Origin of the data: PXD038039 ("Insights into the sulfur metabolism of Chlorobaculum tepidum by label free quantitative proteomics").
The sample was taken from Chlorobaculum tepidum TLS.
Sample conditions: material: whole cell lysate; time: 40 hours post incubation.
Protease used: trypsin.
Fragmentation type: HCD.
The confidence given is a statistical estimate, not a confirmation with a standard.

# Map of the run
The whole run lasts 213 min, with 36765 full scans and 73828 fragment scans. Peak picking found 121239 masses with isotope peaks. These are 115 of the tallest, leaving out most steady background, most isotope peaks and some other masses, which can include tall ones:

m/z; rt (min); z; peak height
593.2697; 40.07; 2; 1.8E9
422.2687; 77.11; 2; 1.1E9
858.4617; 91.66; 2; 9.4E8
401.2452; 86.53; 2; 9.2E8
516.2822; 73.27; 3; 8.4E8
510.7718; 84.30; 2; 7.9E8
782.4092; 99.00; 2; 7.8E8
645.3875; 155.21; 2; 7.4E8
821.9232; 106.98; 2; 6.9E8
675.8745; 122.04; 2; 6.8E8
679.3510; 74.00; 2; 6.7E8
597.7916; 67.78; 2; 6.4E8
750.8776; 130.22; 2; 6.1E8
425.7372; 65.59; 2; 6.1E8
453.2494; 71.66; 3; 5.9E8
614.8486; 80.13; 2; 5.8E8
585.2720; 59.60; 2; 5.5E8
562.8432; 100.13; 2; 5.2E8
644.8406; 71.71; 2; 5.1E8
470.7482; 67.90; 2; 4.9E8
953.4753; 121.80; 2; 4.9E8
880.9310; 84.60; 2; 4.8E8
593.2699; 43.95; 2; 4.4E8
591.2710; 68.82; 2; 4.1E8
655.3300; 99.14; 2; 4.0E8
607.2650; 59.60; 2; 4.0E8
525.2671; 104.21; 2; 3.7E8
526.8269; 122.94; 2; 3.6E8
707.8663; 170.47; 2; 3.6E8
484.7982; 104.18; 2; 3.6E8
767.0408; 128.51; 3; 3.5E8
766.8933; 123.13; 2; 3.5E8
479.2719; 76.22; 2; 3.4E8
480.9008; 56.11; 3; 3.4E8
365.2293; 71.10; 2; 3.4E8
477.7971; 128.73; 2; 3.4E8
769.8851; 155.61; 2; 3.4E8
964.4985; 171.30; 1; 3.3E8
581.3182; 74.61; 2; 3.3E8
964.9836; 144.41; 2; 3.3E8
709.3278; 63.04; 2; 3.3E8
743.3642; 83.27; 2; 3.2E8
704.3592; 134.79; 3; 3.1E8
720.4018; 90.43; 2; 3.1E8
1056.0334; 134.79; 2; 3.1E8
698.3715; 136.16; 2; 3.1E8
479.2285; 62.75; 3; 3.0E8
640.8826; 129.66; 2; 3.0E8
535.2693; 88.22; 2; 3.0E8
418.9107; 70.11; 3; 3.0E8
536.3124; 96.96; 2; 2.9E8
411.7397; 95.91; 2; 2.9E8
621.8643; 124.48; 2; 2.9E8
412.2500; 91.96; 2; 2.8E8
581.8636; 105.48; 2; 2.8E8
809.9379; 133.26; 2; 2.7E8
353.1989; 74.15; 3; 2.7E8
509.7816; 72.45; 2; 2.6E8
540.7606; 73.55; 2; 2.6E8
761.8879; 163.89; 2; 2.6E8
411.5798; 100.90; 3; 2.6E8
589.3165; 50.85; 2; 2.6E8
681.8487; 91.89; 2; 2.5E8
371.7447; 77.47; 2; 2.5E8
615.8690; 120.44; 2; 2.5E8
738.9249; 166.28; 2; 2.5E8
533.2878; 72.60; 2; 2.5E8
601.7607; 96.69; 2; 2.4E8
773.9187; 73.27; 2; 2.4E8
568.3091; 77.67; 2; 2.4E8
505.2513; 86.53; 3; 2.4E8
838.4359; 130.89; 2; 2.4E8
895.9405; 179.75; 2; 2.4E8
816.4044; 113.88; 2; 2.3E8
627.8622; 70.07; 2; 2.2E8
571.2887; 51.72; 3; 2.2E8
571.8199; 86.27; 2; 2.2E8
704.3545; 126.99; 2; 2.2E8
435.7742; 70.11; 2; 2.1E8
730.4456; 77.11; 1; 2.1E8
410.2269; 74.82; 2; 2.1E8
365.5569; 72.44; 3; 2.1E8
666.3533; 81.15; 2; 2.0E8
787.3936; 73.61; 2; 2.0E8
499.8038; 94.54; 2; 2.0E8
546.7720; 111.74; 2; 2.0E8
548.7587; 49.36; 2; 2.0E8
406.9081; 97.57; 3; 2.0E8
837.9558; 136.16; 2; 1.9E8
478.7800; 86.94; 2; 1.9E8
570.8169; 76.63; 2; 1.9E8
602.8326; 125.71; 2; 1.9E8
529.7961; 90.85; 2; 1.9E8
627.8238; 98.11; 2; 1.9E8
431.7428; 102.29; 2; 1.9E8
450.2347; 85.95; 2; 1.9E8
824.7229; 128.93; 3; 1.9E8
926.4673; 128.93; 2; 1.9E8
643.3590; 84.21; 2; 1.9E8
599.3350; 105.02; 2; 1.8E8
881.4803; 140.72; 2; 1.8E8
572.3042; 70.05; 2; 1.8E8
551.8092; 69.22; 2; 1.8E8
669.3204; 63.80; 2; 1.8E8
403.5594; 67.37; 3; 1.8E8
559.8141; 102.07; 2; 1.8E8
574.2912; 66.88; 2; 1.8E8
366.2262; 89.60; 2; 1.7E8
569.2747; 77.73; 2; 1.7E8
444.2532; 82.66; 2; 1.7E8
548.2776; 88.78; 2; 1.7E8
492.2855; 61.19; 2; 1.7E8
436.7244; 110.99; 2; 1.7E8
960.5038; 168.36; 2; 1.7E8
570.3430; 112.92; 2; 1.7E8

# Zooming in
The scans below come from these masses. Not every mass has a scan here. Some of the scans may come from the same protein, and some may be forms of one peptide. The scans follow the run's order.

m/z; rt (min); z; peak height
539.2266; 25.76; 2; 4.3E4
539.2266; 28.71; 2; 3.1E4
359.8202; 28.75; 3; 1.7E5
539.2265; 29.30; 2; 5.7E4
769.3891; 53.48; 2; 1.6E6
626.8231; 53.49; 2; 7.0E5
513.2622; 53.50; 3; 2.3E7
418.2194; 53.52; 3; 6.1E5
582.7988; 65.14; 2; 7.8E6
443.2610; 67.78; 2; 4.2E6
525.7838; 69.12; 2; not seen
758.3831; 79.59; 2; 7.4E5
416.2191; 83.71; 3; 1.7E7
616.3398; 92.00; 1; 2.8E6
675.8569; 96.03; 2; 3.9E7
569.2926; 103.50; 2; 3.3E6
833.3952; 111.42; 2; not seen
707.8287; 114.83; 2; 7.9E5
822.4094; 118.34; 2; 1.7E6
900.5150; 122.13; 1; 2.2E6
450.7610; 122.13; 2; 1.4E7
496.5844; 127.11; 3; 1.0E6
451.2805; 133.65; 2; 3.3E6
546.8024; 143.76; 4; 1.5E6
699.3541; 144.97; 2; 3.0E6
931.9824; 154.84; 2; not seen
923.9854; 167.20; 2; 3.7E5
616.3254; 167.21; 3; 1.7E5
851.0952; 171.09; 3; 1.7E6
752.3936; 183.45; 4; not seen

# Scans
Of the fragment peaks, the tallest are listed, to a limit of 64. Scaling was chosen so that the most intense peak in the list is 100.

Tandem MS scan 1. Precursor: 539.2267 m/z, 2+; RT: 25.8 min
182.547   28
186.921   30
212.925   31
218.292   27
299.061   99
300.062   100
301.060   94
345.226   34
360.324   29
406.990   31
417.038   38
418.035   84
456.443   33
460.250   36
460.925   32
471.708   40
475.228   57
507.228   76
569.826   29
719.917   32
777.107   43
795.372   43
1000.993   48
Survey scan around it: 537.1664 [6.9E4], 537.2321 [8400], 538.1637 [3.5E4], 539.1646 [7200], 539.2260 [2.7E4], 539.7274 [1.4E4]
Fragment ions: 345.226 (y3 +LGR); 460.250 (y4 +D); 795.372 (y7-CH4SO); 507.228 (precursor-CH4SO²⁺)
Proposed sequence: AM(ox)DM(ox)HDLGR, probability 0.90
Source protein: Homoserine O-acetyltransferase (metXA, Q8KES7)

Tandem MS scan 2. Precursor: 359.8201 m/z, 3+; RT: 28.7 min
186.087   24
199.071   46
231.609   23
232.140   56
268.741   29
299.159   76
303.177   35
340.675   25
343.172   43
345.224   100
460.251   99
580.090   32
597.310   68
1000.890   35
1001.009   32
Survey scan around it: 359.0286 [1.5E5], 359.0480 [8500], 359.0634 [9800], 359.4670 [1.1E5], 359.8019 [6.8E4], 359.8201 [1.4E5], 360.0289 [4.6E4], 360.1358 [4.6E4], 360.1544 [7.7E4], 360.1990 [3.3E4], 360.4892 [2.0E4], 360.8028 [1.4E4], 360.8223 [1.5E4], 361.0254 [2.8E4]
Fragment ions: 232.140 (y2 +GR); 345.224 (y3 +L); 460.251 (y4 +D); 597.310 (y5 +H); 299.159 (y5²⁺)
Proposed sequence: AM(ox)DM(ox)HDLGR, probability 0.99
Source protein: Homoserine O-acetyltransferase (metXA, Q8KES7)

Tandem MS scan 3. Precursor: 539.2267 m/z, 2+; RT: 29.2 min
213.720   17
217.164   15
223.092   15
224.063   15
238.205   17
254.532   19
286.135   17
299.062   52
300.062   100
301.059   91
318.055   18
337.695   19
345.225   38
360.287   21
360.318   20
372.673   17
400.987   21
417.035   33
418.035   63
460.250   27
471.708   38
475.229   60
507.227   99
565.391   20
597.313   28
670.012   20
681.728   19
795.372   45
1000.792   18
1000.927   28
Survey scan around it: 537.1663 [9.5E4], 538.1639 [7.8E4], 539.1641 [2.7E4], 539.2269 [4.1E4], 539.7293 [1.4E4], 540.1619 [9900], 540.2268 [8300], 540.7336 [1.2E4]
The same neutral mass as scan 2, in a different charge state. The peaks in common include scan 2's y3, y4 and y5.
Fragment ions: 345.225 (y3 +LGR); 460.250 (y4 +D); 597.313 (y5 +H); 372.673 (y6²⁺ +M(ox)); 795.372 (y7-CH4SO); 507.227 (precursor-CH4SO²⁺)
Proposed sequence: AM(ox)DM(ox)HDLGR, probability 0.90
Source protein: Homoserine O-acetyltransferase (metXA, Q8KES7)

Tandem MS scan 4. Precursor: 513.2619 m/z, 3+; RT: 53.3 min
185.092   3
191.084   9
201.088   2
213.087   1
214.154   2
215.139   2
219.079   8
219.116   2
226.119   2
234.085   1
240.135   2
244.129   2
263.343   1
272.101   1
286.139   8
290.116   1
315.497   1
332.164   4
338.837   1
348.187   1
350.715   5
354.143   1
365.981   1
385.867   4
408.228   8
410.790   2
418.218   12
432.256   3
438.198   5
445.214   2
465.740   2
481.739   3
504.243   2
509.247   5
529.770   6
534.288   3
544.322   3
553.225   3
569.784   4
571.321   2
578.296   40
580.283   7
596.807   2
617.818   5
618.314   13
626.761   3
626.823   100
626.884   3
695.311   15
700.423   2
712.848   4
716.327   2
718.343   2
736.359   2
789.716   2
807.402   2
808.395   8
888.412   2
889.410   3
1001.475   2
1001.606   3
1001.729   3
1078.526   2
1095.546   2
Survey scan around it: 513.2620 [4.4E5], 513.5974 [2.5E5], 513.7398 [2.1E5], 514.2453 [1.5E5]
Fragment ions: 544.322 (y5); 700.423 (y6 +R); 350.715 (y6²⁺); 408.228 (y7²⁺ +D); 465.740 (y8²⁺ +D); 529.770 (y9²⁺ +Q); 578.296 (y10²⁺ +P); 626.823 (y11²⁺ +P); 418.218 (y11³⁺); 712.848 (y13²⁺ +GD); 286.139 (b3 +LGD); 569.784 (y10-NH3²⁺); 617.818 (y11-H2O²⁺); 618.314 (y11-NH3²⁺); 185.092 (DP-CO internal); 213.087 (DP internal); 226.119 (PQ internal); 438.198 (DPPQ internal); 553.225 (PPQDD internal)
Proposed sequence: LGDPPQDDRNIAAR, probability 0.99
Source protein: DsrE protein (dsrE, Q8KE37)

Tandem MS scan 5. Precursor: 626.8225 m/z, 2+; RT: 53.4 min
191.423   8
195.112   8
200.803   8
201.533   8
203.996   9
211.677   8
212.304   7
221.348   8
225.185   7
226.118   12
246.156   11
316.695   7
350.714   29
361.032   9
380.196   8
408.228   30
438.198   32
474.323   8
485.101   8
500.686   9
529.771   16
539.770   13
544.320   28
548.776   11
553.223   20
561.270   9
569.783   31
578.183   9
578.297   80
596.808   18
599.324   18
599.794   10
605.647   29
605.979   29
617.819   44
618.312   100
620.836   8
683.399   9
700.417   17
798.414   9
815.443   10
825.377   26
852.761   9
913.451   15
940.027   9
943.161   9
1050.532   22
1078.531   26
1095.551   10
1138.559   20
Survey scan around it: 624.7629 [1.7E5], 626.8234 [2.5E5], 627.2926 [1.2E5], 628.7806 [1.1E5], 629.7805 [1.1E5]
Against scan 4, the neutral mass is about 285.13 Da lighter. The two peak together, so the shorter may have broken off the longer in the ion source. The peaks in common include scan 4's y5, y6, y6²⁺, y7²⁺, y9²⁺ and y10²⁺.
Fragment ions: 246.156 (y2 +AR); 544.320 (y5 +NIA); 700.417 (y6 +R); 350.714 (y6²⁺); 815.443 (y7 +D); 408.228 (y7²⁺); 529.771 (y9²⁺ +QD); 578.297 (y10²⁺ +P); 195.112 (b2 +PP); 438.198 (b4 +QD); 553.223 (b5 +D); 1078.531 (b10); 539.770 (b10²⁺); 683.399 (y6-NH3); 798.414 (y7-NH3); 913.451 (y8-NH3); 1138.559 (y10-NH3); 569.783 (y10-NH3²⁺); 1050.532 (a10); 617.819 (precursor-H2O²⁺); 618.312 (precursor-NH3²⁺); 226.118 (PQ internal)
Proposed sequence: PPQDDRNIAAR, probability 0.99
Source protein: DsrE protein (dsrE, Q8KE37)

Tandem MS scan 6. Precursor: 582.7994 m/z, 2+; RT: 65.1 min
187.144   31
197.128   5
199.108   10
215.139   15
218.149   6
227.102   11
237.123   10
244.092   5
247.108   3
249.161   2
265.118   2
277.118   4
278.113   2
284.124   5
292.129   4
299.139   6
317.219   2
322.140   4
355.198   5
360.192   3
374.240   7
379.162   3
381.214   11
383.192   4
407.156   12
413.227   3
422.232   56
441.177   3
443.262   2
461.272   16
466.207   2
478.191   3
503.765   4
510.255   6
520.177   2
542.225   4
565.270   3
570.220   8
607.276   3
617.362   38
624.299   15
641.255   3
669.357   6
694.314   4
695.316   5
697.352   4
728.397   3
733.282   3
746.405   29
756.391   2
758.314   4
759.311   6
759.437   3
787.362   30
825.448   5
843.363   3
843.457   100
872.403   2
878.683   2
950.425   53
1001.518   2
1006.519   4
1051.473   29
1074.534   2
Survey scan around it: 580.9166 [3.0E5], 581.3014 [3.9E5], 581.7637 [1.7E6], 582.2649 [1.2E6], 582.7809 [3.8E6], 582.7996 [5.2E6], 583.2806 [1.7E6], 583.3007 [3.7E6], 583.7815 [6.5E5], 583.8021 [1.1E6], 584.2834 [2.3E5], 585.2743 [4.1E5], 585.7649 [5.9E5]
Fragment ions: 317.219 (y3 +GIK); 374.240 (y4 +G); 461.272 (y5 +S); 617.362 (y7 +GV); 746.405 (y8 +E); 843.457 (y9 +P); 422.232 (y9²⁺); 1006.519 (y10 +Y); 503.765 (y10²⁺); 322.140 (b3 +TGY); 443.262 (y5-H2O); 728.397 (y8-H2O); 825.448 (y9-H2O); 413.227 (y9-H2O²⁺); 199.108 (PE-CO internal); 227.102 (PE internal); 284.124 (PEG internal); 383.192 (PEGV internal)
Proposed sequence: TGYPEGVSGGIK, probability 0.99
Source protein: Cell division protein FtsA (ftsA, Q8KGD7)
Apparently also in the isolation window: ITYYNEYAK (2+), giving 215.139 (b2); 218.149 (y2); 381.214 (y3); 510.255 (y4); 624.299 (y5); 787.362 (y6); 950.425 (y7); 1051.473 (y8)

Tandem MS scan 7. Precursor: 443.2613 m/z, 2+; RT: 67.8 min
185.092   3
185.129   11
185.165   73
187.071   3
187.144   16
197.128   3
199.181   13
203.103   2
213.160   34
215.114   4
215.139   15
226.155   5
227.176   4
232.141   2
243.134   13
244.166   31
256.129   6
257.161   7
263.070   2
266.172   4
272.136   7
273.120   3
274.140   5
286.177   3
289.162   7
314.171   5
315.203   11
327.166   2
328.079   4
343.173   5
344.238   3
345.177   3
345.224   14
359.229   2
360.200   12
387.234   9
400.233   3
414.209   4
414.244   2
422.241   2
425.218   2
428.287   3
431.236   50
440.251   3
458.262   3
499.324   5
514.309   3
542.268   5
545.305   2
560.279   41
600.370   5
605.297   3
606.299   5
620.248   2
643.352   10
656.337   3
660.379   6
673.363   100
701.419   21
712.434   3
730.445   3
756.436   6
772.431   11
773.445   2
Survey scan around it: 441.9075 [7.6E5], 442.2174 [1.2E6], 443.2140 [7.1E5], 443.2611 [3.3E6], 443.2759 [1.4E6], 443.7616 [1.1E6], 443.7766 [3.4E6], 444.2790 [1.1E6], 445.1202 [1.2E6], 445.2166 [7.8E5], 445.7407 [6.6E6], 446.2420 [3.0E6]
Fragment ions: 232.141 (y2 +GR); 289.162 (y3 +G); 360.200 (y4 +A); 431.236 (y5 +A); 560.279 (y6 +E); 673.363 (y7 +L); 772.431 (y8 +V); 213.160 (b2 +LV); 215.114 (y2-NH3); 272.136 (y3-NH3); 343.173 (y4-NH3); 414.209 (y5-NH3); 542.268 (y6-H2O); 656.337 (y7-NH3); 185.165 (a2); 215.139 (LE-CO internal); 243.134 (LE internal); 314.171 (LEA internal)
Proposed sequence: LVLEAAGGR, probability 0.99
Source protein: Iron-sulfur cluster-binding protein (CT2146, Q8KAL0)
Apparently also in the isolation window: AITTAIAPK (2+), giving 185.129 (b2); 244.166 (y2); 286.177 (b3); 315.203 (y3); 428.287 (y4); 458.262 (b5); 499.324 (y5); 600.370 (y6); 701.419 (y7)

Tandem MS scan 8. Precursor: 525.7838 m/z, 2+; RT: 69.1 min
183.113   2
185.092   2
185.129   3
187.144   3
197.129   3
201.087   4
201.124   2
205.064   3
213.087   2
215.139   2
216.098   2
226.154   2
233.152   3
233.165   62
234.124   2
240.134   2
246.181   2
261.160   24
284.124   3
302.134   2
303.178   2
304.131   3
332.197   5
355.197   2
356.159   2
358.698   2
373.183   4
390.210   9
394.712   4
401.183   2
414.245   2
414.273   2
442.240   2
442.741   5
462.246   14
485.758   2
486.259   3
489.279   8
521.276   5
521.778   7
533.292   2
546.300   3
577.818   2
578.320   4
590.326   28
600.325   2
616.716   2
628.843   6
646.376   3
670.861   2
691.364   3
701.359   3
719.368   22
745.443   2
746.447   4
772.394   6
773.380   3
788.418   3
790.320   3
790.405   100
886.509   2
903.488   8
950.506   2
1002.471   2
Fragment ions: 303.178 (y2 +QR); 390.210 (y3 +S); 489.279 (y4 +V); 590.326 (y5 +T); 719.368 (y6 +E); 790.405 (y7 +A); 903.488 (y8 +L); 261.160 (b2 +FL); 332.197 (b3 +A); 373.183 (y3-NH3); 701.359 (y6-H2O); 772.394 (y7-H2O); 773.380 (y7-NH3); 233.165 (a2); 183.113 (TV-H2O internal); 185.129 (LA internal); 201.087 (AE internal); 201.124 (TV internal); 216.098 (SQ internal); 284.124 (AET-H2O internal); 302.134 (AET internal)
Proposed sequence: FLAETVSQR, probability 0.99
Source protein: Iron-sulfur cluster-binding protein (CT2146, Q8KAL0)
Apparently also in the isolation window: VGM(ox)VLEGTVK (2+), giving 246.181 (y2); 304.131 (b3); 533.292 (y5); 646.376 (y6); 745.443 (y7)

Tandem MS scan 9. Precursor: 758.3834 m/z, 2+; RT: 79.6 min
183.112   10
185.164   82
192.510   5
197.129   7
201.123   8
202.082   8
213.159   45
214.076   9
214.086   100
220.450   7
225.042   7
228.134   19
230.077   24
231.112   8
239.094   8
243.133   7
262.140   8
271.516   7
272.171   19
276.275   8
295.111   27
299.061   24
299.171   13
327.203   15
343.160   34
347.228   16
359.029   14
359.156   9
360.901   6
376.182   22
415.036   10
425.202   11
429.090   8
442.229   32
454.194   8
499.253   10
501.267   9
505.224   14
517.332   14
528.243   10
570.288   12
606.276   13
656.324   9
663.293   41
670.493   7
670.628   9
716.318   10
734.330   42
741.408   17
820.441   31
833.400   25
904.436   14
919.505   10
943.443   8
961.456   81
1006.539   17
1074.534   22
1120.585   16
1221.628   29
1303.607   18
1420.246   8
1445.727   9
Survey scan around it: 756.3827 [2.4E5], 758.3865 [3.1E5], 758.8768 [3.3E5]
Fragment ions: 262.140 (y2 +DK); 376.182 (y3 +N); 505.224 (y4 +E); 606.276 (y5 +T); 663.293 (y6 +G); 734.330 (y7 +A); 833.400 (y8 +V); 904.436 (y9 +A); 961.456 (y10 +G); 1074.534 (y11 +I); 1303.607 (y13 +ND); 213.159 (b2 +VI); 327.203 (b3 +N); 442.229 (b4 +D); 359.156 (y3-NH3); 716.318 (y7-H2O); 943.443 (y10-H2O); 425.202 (b4-NH3); 185.164 (a2); 202.082 (ND-CO internal); 228.134 (IN internal); 230.077 (ND internal); 299.171 (GAVA internal); 343.160 (IND internal)
Proposed sequence: VINDIGAVAGTENDK, probability 0.99
Source protein: Iron-sulfur cluster-binding protein (CT2146, Q8KAL0)

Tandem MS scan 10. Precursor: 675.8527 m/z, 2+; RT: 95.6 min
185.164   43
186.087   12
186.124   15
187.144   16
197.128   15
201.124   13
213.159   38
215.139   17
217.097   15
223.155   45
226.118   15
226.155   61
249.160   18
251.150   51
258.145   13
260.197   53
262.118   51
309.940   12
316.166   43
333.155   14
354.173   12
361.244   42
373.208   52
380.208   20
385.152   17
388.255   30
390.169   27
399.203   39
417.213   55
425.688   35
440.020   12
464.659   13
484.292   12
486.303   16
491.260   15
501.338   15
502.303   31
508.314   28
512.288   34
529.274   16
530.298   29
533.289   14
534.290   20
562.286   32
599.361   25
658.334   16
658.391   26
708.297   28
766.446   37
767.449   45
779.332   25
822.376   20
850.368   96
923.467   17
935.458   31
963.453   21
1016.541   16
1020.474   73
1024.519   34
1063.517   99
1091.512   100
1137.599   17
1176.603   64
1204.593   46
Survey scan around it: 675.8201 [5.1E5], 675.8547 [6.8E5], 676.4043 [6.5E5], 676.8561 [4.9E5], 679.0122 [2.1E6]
Fragment ions: 260.197 (y2 +LK); 388.255 (y4 +GA); 501.338 (y5 +L); 708.297 (b6); 779.332 (b7 +A); 390.169 (b7²⁺); 850.368 (b8 +A); 425.688 (b8²⁺); 963.453 (b9 +L); 1020.474 (b10 +G); 1091.512 (b11 +A); 1204.593 (b12 +L); 822.376 (a8); 935.458 (a9); 1063.517 (a11); 1176.603 (a12)
Proposed sequence: GRDSYEAALGALK, probability 0.99
Source protein: Homoserine O-acetyltransferase (metXA, Q8KES7)

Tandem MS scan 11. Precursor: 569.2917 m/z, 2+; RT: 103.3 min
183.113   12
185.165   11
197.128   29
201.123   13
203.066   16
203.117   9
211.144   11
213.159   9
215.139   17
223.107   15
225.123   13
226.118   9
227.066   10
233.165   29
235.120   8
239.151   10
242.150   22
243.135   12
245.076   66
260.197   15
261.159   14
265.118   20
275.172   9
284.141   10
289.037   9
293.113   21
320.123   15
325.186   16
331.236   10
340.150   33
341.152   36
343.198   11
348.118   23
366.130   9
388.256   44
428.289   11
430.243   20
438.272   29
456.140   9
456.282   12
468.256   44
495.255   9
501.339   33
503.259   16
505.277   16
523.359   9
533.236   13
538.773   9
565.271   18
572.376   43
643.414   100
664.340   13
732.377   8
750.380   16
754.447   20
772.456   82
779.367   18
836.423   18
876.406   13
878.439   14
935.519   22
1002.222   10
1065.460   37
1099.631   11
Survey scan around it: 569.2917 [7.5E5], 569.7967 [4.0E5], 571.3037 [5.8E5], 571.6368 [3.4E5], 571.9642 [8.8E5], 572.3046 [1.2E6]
Compared with scan 10, the neutral mass is about 213.12 Da lighter. Shared peaks include scan 10's y2, y4 and y5.
Fragment ions: 260.197 (y2 +LK); 331.236 (y3 +A); 388.256 (y4 +G); 501.339 (y5 +L); 572.376 (y6 +A); 643.414 (y7 +A); 772.456 (y8 +E); 935.519 (y9 +Y); 203.066 (b2 +DS); 366.130 (b3 +Y); 754.447 (y8-H2O); 348.118 (b3-H2O); 242.150 (ALG internal)
Proposed sequence: DSYEAALGALK, probability 0.99
Source protein: Homoserine O-acetyltransferase (metXA, Q8KES7)

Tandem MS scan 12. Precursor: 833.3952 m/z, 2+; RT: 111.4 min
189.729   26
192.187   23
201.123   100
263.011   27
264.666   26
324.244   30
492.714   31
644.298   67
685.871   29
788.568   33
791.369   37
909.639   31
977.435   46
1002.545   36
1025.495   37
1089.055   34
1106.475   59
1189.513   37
Fragment ions: 644.298 (y6); 791.369 (y7 +F); 977.435 (y9 +GE); 1106.475 (y10 +E); 201.123 (b2 +SL); 1189.513 (y11-CH4SO)
Proposed sequence: SLVLM(ox)EGEFPGDEAR, probability 0.90
Source protein: Iron-sulfur cluster-binding protein (CT2146, Q8KAL0)

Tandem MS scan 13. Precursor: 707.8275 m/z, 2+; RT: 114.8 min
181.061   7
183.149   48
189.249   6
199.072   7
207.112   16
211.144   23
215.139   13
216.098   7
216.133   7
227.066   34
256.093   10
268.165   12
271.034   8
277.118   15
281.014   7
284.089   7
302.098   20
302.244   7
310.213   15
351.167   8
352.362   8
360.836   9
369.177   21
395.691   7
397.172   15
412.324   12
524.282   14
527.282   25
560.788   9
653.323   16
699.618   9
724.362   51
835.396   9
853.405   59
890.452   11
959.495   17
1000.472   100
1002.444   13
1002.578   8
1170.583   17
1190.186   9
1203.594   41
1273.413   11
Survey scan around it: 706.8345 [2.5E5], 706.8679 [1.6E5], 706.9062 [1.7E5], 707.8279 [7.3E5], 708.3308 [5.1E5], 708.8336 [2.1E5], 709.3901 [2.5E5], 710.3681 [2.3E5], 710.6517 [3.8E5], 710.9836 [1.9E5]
Fragment ions: 524.282 (y4); 653.323 (y5 +E); 724.362 (y6 +A); 853.405 (y7 +E); 1000.472 (y8 +F); 1170.583 (y10 +GL); 302.098 (b3 +EDG); 835.396 (y7-H2O); 227.066 (b2-H2O); 284.089 (b3-H2O); 397.172 (b4-H2O); 277.118 (FE internal)
Proposed sequence: EDGLFEAESYVR, probability 0.99
Source protein: Homoserine O-acetyltransferase (metXA, Q8KES7)

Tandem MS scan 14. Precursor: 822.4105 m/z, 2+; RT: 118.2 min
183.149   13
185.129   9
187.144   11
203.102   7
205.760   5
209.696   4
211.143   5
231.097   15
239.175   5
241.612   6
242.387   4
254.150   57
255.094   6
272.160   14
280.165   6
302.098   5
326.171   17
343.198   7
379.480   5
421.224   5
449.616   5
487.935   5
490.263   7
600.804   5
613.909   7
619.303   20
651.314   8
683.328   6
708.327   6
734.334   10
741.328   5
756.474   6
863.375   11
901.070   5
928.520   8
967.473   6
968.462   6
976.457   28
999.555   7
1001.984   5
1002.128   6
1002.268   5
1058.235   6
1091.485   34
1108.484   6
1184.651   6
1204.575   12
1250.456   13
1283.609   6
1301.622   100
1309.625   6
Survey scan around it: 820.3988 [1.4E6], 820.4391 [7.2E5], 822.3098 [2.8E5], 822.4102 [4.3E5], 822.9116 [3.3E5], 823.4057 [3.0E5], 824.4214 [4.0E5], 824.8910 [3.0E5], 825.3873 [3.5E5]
Fragment ions: 490.263 (y4); 619.303 (y5 +E); 734.334 (y6 +D); 863.375 (y7 +E); 976.457 (y8 +L); 1091.485 (y9 +D); 1204.575 (y10 +L); 1301.622 (y11 +P); 651.314 (y11²⁺); 272.160 (b3 +GTL); 343.198 (b4 +A); 1283.609 (y11-H2O); 254.150 (b3-H2O); 183.149 (PL-CO internal); 185.129 (LA internal); 211.143 (PL internal); 326.171 (PLD internal); 683.328 (PLDLED internal)
Proposed sequence: GTLAPLDLEDESVER, probability 0.99
Source protein: Iron-sulfur cluster-binding protein (CT2146, Q8KAL0)

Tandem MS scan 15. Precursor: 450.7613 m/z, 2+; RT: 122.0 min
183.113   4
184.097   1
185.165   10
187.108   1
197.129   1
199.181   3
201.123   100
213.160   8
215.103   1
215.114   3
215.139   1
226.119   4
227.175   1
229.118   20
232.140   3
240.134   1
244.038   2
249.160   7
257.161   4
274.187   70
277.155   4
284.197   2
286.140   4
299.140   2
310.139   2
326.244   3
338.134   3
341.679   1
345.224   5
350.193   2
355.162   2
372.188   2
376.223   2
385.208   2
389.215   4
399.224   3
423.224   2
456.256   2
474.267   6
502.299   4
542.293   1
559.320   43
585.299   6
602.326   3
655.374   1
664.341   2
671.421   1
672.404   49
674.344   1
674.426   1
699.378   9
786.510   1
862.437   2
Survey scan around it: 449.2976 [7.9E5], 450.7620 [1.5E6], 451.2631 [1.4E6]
Fragment ions: 274.187 (y2 +VR); 389.215 (y3 +D); 502.299 (y4 +L); 559.320 (y5 +G); 672.404 (y6 +L); 229.118 (b2 +DI); 399.224 (b4 +LG); 257.161 (y2-NH3); 372.188 (y3-NH3); 542.293 (y5-NH3); 655.374 (y6-NH3); 201.123 (a2); 187.108 (DV-CO internal); 199.181 (IL-CO internal); 215.103 (DV internal); 227.175 (IL internal); 284.197 (ILG internal); 286.140 (GLD internal); 385.208 (GLDV internal)
Proposed sequence: DILGLDVR, probability 0.99
Source protein: Cell division protein FtsA (ftsA, Q8KGD7)

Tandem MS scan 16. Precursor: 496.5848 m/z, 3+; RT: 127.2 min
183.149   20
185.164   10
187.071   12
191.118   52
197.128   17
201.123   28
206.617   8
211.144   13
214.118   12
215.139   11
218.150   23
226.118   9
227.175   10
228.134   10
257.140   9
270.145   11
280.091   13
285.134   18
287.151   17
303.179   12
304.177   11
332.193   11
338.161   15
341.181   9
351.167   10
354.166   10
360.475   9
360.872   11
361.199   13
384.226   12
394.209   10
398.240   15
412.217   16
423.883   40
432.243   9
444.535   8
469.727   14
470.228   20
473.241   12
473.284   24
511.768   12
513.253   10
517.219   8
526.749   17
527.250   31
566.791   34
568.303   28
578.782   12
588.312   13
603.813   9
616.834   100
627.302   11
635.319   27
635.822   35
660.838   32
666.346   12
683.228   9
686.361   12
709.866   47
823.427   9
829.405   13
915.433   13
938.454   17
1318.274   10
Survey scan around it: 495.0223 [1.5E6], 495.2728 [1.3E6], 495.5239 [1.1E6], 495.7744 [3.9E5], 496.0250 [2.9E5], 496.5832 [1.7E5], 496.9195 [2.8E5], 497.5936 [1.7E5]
Fragment ions: none made
Proposed sequence: no reliable match

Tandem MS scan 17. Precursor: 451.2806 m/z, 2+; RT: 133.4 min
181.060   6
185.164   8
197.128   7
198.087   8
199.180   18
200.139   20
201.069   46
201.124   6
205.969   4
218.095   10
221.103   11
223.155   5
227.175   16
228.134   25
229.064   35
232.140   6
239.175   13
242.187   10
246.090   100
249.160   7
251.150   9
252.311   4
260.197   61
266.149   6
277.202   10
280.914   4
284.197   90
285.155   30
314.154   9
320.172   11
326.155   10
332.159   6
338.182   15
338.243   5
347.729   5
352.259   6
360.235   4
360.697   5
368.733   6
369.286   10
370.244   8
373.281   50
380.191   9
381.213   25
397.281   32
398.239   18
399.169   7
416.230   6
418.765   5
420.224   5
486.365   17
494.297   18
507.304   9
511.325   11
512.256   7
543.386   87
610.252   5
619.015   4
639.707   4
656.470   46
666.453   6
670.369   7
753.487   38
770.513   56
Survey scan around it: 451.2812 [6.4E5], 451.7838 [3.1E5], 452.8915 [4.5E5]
Fragment ions: 260.197 (y2 +LK); 373.281 (y3 +L); 486.365 (y4 +I); 543.386 (y5 +G); 656.470 (y6 +I); 770.513 (y7 +N); 246.090 (b2 +MN); 242.187 (y2-H2O); 753.487 (y7-NH3); 229.064 (b2-NH3); 399.169 (b4-NH3); 512.256 (b5-NH3); 218.095 (a2); 199.180 (IL-CO internal); 200.139 (NI-CO internal); 227.175 (IL internal); 228.134 (NI internal); 284.197 (IGI internal); 285.155 (NIG internal); 397.281 (IGIL internal); 398.239 (NIGI internal)
Proposed sequence: MNIGILLK, probability 0.99
Source protein: DsrE protein (dsrE, Q8KE37)

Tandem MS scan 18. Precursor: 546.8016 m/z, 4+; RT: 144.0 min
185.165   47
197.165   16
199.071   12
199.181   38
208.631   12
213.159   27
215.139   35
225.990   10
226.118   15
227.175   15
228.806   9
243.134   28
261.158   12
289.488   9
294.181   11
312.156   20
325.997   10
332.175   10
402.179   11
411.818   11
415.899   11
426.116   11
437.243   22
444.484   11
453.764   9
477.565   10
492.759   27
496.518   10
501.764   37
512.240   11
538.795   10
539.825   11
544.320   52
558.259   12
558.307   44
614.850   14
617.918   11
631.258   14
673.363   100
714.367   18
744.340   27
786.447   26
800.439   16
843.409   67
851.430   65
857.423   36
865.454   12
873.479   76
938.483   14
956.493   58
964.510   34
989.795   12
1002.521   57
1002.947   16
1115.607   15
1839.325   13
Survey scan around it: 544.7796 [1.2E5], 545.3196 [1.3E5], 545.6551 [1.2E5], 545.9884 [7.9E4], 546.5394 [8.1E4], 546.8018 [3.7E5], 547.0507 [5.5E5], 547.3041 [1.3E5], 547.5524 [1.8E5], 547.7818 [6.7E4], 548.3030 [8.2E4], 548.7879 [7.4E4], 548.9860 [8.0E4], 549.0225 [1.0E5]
Fragment ions: 544.320 (y5); 673.363 (y6 +E); 786.447 (y7 +I); 873.479 (y8 +S); 437.243 (y8²⁺); 1002.521 (y9 +E); 501.764 (y9²⁺); 1115.607 (y10 +I); 558.307 (y10²⁺); 614.850 (y11²⁺ +L); 800.439 (y14²⁺ +EEI); 213.159 (b2 +VL); 714.367 (b6); 843.409 (b7 +E); 956.493 (b8 +I); 492.759 (y9-H2O²⁺); 938.483 (b8-H2O); 185.165 (a2); 199.181 (IL-CO internal); 215.139 (EI-CO internal); 227.175 (IL internal); 243.134 (EI internal)
Proposed sequence: VLDKEEEILIESIEGRPSK, probability 0.99
Source protein: Cell division protein FtsA (ftsA, Q8KGD7)

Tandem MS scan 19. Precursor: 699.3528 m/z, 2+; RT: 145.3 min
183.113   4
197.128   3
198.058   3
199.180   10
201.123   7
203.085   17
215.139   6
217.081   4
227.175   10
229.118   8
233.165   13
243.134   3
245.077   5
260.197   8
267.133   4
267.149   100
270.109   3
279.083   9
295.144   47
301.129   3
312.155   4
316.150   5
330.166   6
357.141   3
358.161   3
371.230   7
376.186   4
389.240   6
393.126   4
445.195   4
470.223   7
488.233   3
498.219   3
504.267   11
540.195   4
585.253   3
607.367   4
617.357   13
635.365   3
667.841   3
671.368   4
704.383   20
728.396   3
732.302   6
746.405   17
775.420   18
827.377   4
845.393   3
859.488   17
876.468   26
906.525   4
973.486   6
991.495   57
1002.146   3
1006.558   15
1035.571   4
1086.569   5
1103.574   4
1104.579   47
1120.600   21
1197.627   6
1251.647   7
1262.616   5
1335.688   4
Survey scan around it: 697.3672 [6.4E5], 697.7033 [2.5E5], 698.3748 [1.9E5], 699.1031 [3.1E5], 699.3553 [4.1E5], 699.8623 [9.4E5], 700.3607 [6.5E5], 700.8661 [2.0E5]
Fragment ions: none made
Proposed sequence: no peptide assigned
Part of the spectrum fits: FFIDTASLDEIK (2+), giving 260.197 (y2); 295.144 (b2); 389.240 (y3); 504.267 (y4); 704.383 (y6); 775.420 (y7); 876.468 (y8); 991.495 (y9); 1104.579 (y10); 1251.647 (y11)

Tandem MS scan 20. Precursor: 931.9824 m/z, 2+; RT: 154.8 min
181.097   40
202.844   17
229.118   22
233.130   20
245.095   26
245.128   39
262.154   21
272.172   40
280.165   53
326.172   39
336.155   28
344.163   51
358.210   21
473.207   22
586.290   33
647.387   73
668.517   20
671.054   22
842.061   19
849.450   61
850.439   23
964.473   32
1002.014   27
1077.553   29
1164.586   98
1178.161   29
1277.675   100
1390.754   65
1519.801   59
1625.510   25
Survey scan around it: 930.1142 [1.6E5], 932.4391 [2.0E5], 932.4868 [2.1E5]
Fragment ions: 272.172 (y2 +PR); 647.387 (y5 +VLY); 849.450 (y7 +SD); 964.473 (y8 +D); 1077.553 (y9 +I); 1164.586 (y10 +S); 1277.675 (y11 +L); 1390.754 (y12 +I); 1519.801 (y13 +E); 245.095 (b2 +M(ox)P); 344.163 (b3 +V); 473.207 (b4 +E); 586.290 (b5 +I); 181.097 (b2-CH4SO); 280.165 (b3-CH4SO); 229.118 (VE internal); 326.172 (PVE internal)
Proposed sequence: M(ox)PVEILSIDSDVLYPR, probability 0.99
Source protein: Homoserine O-acetyltransferase (metXA, Q8KES7)

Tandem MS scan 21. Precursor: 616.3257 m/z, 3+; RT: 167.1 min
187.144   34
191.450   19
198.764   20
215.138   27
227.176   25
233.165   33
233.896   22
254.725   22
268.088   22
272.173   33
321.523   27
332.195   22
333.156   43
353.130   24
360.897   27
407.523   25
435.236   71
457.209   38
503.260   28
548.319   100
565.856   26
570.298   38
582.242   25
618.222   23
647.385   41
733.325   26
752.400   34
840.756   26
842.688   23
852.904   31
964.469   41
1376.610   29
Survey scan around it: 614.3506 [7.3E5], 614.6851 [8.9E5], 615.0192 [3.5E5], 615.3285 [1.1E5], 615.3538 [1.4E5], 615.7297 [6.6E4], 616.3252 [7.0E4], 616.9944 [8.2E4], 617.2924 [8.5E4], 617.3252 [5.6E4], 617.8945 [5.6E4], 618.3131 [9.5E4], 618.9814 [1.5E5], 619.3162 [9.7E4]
Compared with scan 20, the neutral mass is about 15.99 Da lighter. Recurring here: that scan's y2, y5 and y8. Shifted by that mass: that scan's b4 to 457.209, b5 to 570.298.
Fragment ions: 272.173 (y2 +PR); 435.236 (y3 +Y); 548.319 (y4 +L); 647.385 (y5 +V); 964.469 (y8 +DSD); 457.209 (b4); 570.298 (b5 +I); 752.400 (b7-H2O)
Proposed sequence: MPVEILSIDSDVLYPR, probability 0.90
Source protein: Homoserine O-acetyltransferase (metXA, Q8KES7)

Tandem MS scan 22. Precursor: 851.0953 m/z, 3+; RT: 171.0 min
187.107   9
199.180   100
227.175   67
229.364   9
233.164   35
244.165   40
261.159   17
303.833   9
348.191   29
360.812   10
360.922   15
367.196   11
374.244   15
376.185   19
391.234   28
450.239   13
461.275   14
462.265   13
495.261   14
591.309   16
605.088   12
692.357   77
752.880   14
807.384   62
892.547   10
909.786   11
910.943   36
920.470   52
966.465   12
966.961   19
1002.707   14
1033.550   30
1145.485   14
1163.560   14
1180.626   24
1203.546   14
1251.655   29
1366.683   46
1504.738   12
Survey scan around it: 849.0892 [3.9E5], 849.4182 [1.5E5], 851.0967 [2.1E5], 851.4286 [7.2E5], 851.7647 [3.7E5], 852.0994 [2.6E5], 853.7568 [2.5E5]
Fragment ions: 462.265 (y4); 591.309 (y5 +E); 692.357 (y6 +T); 807.384 (y7 +D); 920.470 (y8 +I); 1033.550 (y9 +L); 1180.626 (y10 +F); 1251.655 (y11 +A); 1366.683 (y12 +D); 910.943 (y16²⁺); 227.175 (b2 +LL); 374.244 (b3 +F); 966.465 (y17-H2O²⁺); 199.180 (a2); 187.107 (VS internal); 233.164 (LF-CO internal); 261.159 (LF internal); 376.185 (FLD internal); 966.961 (y17-H2O²⁺+i)
Proposed sequence: LLFLDEPYGHDAFLIDTETVSR, probability 0.99
Source protein: Homoserine O-acetyltransferase (metXA, Q8KES7)

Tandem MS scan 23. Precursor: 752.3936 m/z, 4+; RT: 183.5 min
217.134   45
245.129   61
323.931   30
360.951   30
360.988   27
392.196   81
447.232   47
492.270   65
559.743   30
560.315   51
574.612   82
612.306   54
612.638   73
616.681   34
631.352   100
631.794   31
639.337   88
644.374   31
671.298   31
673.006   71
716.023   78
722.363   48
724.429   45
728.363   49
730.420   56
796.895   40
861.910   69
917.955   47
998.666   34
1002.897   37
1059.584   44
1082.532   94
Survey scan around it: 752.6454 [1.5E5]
Fragment ions: 447.232 (y4); 560.315 (y5 +L); 631.352 (y6 +A); 730.420 (y7 +V); 1059.584 (y10 +SEI); 728.363 (b13²⁺); 796.895 (b14²⁺ +H); 574.612 (b15³⁺ +E); 917.955 (b16²⁺ +I); 612.306 (b16³⁺); 1082.532 (b19²⁺ +LSE); 612.638 (b16³⁺+i)
Proposed sequence: IRDDVATEADRVNHEILSEIVALASNR, probability 0.90
Source protein: Uncharacterized protein (CT0528, Q8KF04)

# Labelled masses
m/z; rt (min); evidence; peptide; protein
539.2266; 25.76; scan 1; AM(ox)DM(ox)HDLGR; metXA
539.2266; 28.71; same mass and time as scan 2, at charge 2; AM(ox)DM(ox)HDLGR; metXA
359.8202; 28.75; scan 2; AM(ox)DM(ox)HDLGR; metXA
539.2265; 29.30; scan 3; AM(ox)DM(ox)HDLGR; metXA
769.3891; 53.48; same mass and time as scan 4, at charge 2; LGDPPQDDRNIAAR; dsrE
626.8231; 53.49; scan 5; PPQDDRNIAAR; dsrE
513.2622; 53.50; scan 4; LGDPPQDDRNIAAR; dsrE
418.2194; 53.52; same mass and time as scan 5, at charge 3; PPQDDRNIAAR; dsrE
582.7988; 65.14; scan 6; TGYPEGVSGGIK; ftsA
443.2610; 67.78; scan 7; LVLEAAGGR; Iron-sulfur cluster-binding protein (Q8KAL0)
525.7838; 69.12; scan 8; FLAETVSQR; Iron-sulfur cluster-binding protein (Q8KAL0)
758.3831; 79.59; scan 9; VINDIGAVAGTENDK; Iron-sulfur cluster-binding protein (Q8KAL0)
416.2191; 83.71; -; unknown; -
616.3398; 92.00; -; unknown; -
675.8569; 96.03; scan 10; GRDSYEAALGALK; metXA
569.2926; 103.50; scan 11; DSYEAALGALK; metXA
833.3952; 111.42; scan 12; SLVLM(ox)EGEFPGDEAR; Iron-sulfur cluster-binding protein (Q8KAL0)
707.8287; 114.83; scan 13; EDGLFEAESYVR; metXA
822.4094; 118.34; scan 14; GTLAPLDLEDESVER; Iron-sulfur cluster-binding protein (Q8KAL0)
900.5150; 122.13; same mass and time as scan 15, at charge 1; DILGLDVR; ftsA
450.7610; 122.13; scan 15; DILGLDVR; ftsA
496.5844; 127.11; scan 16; unknown; -
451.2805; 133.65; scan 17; MNIGILLK; dsrE
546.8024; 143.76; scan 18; VLDKEEEILIESIEGRPSK; ftsA
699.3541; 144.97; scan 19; unknown; -
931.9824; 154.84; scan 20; M(ox)PVEILSIDSDVLYPR; metXA
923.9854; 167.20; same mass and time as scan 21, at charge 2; MPVEILSIDSDVLYPR; metXA
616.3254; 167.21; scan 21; MPVEILSIDSDVLYPR; metXA
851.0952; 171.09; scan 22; LLFLDEPYGHDAFLIDTETVSR; metXA
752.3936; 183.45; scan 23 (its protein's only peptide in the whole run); IRDDVATEADRVNHEILSEIVALASNR; Uncharacterized protein (Q8KF04) (rests on one peptide)

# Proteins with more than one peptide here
- Scans 1, 2, 3, 10, 11, 13, 20, 21 and 22: 6 peptides of Homoserine O-acetyltransferase (metXA, Q8KES7). These scans cover residues 238-249, 270-307 and 322-343 of its 356 residues.
- Scans 4, 5 and 17: 3 peptides of DsrE protein (dsrE, Q8KE37). These scans cover residues 1-8 and 50-63 of its 119 residues.
- Scans 6, 15 and 18: 3 peptides of Cell division protein FtsA (ftsA, Q8KGD7). These scans cover residues 274-292 and 349-368 of its 447 residues.
- Scans 7, 8, 9, 12 and 14: 5 peptides of Iron-sulfur cluster-binding protein (CT2146, Q8KAL0). These scans cover residues 60-68, 258-272, 316-330, 370-384 and 567-575 of its 662 residues.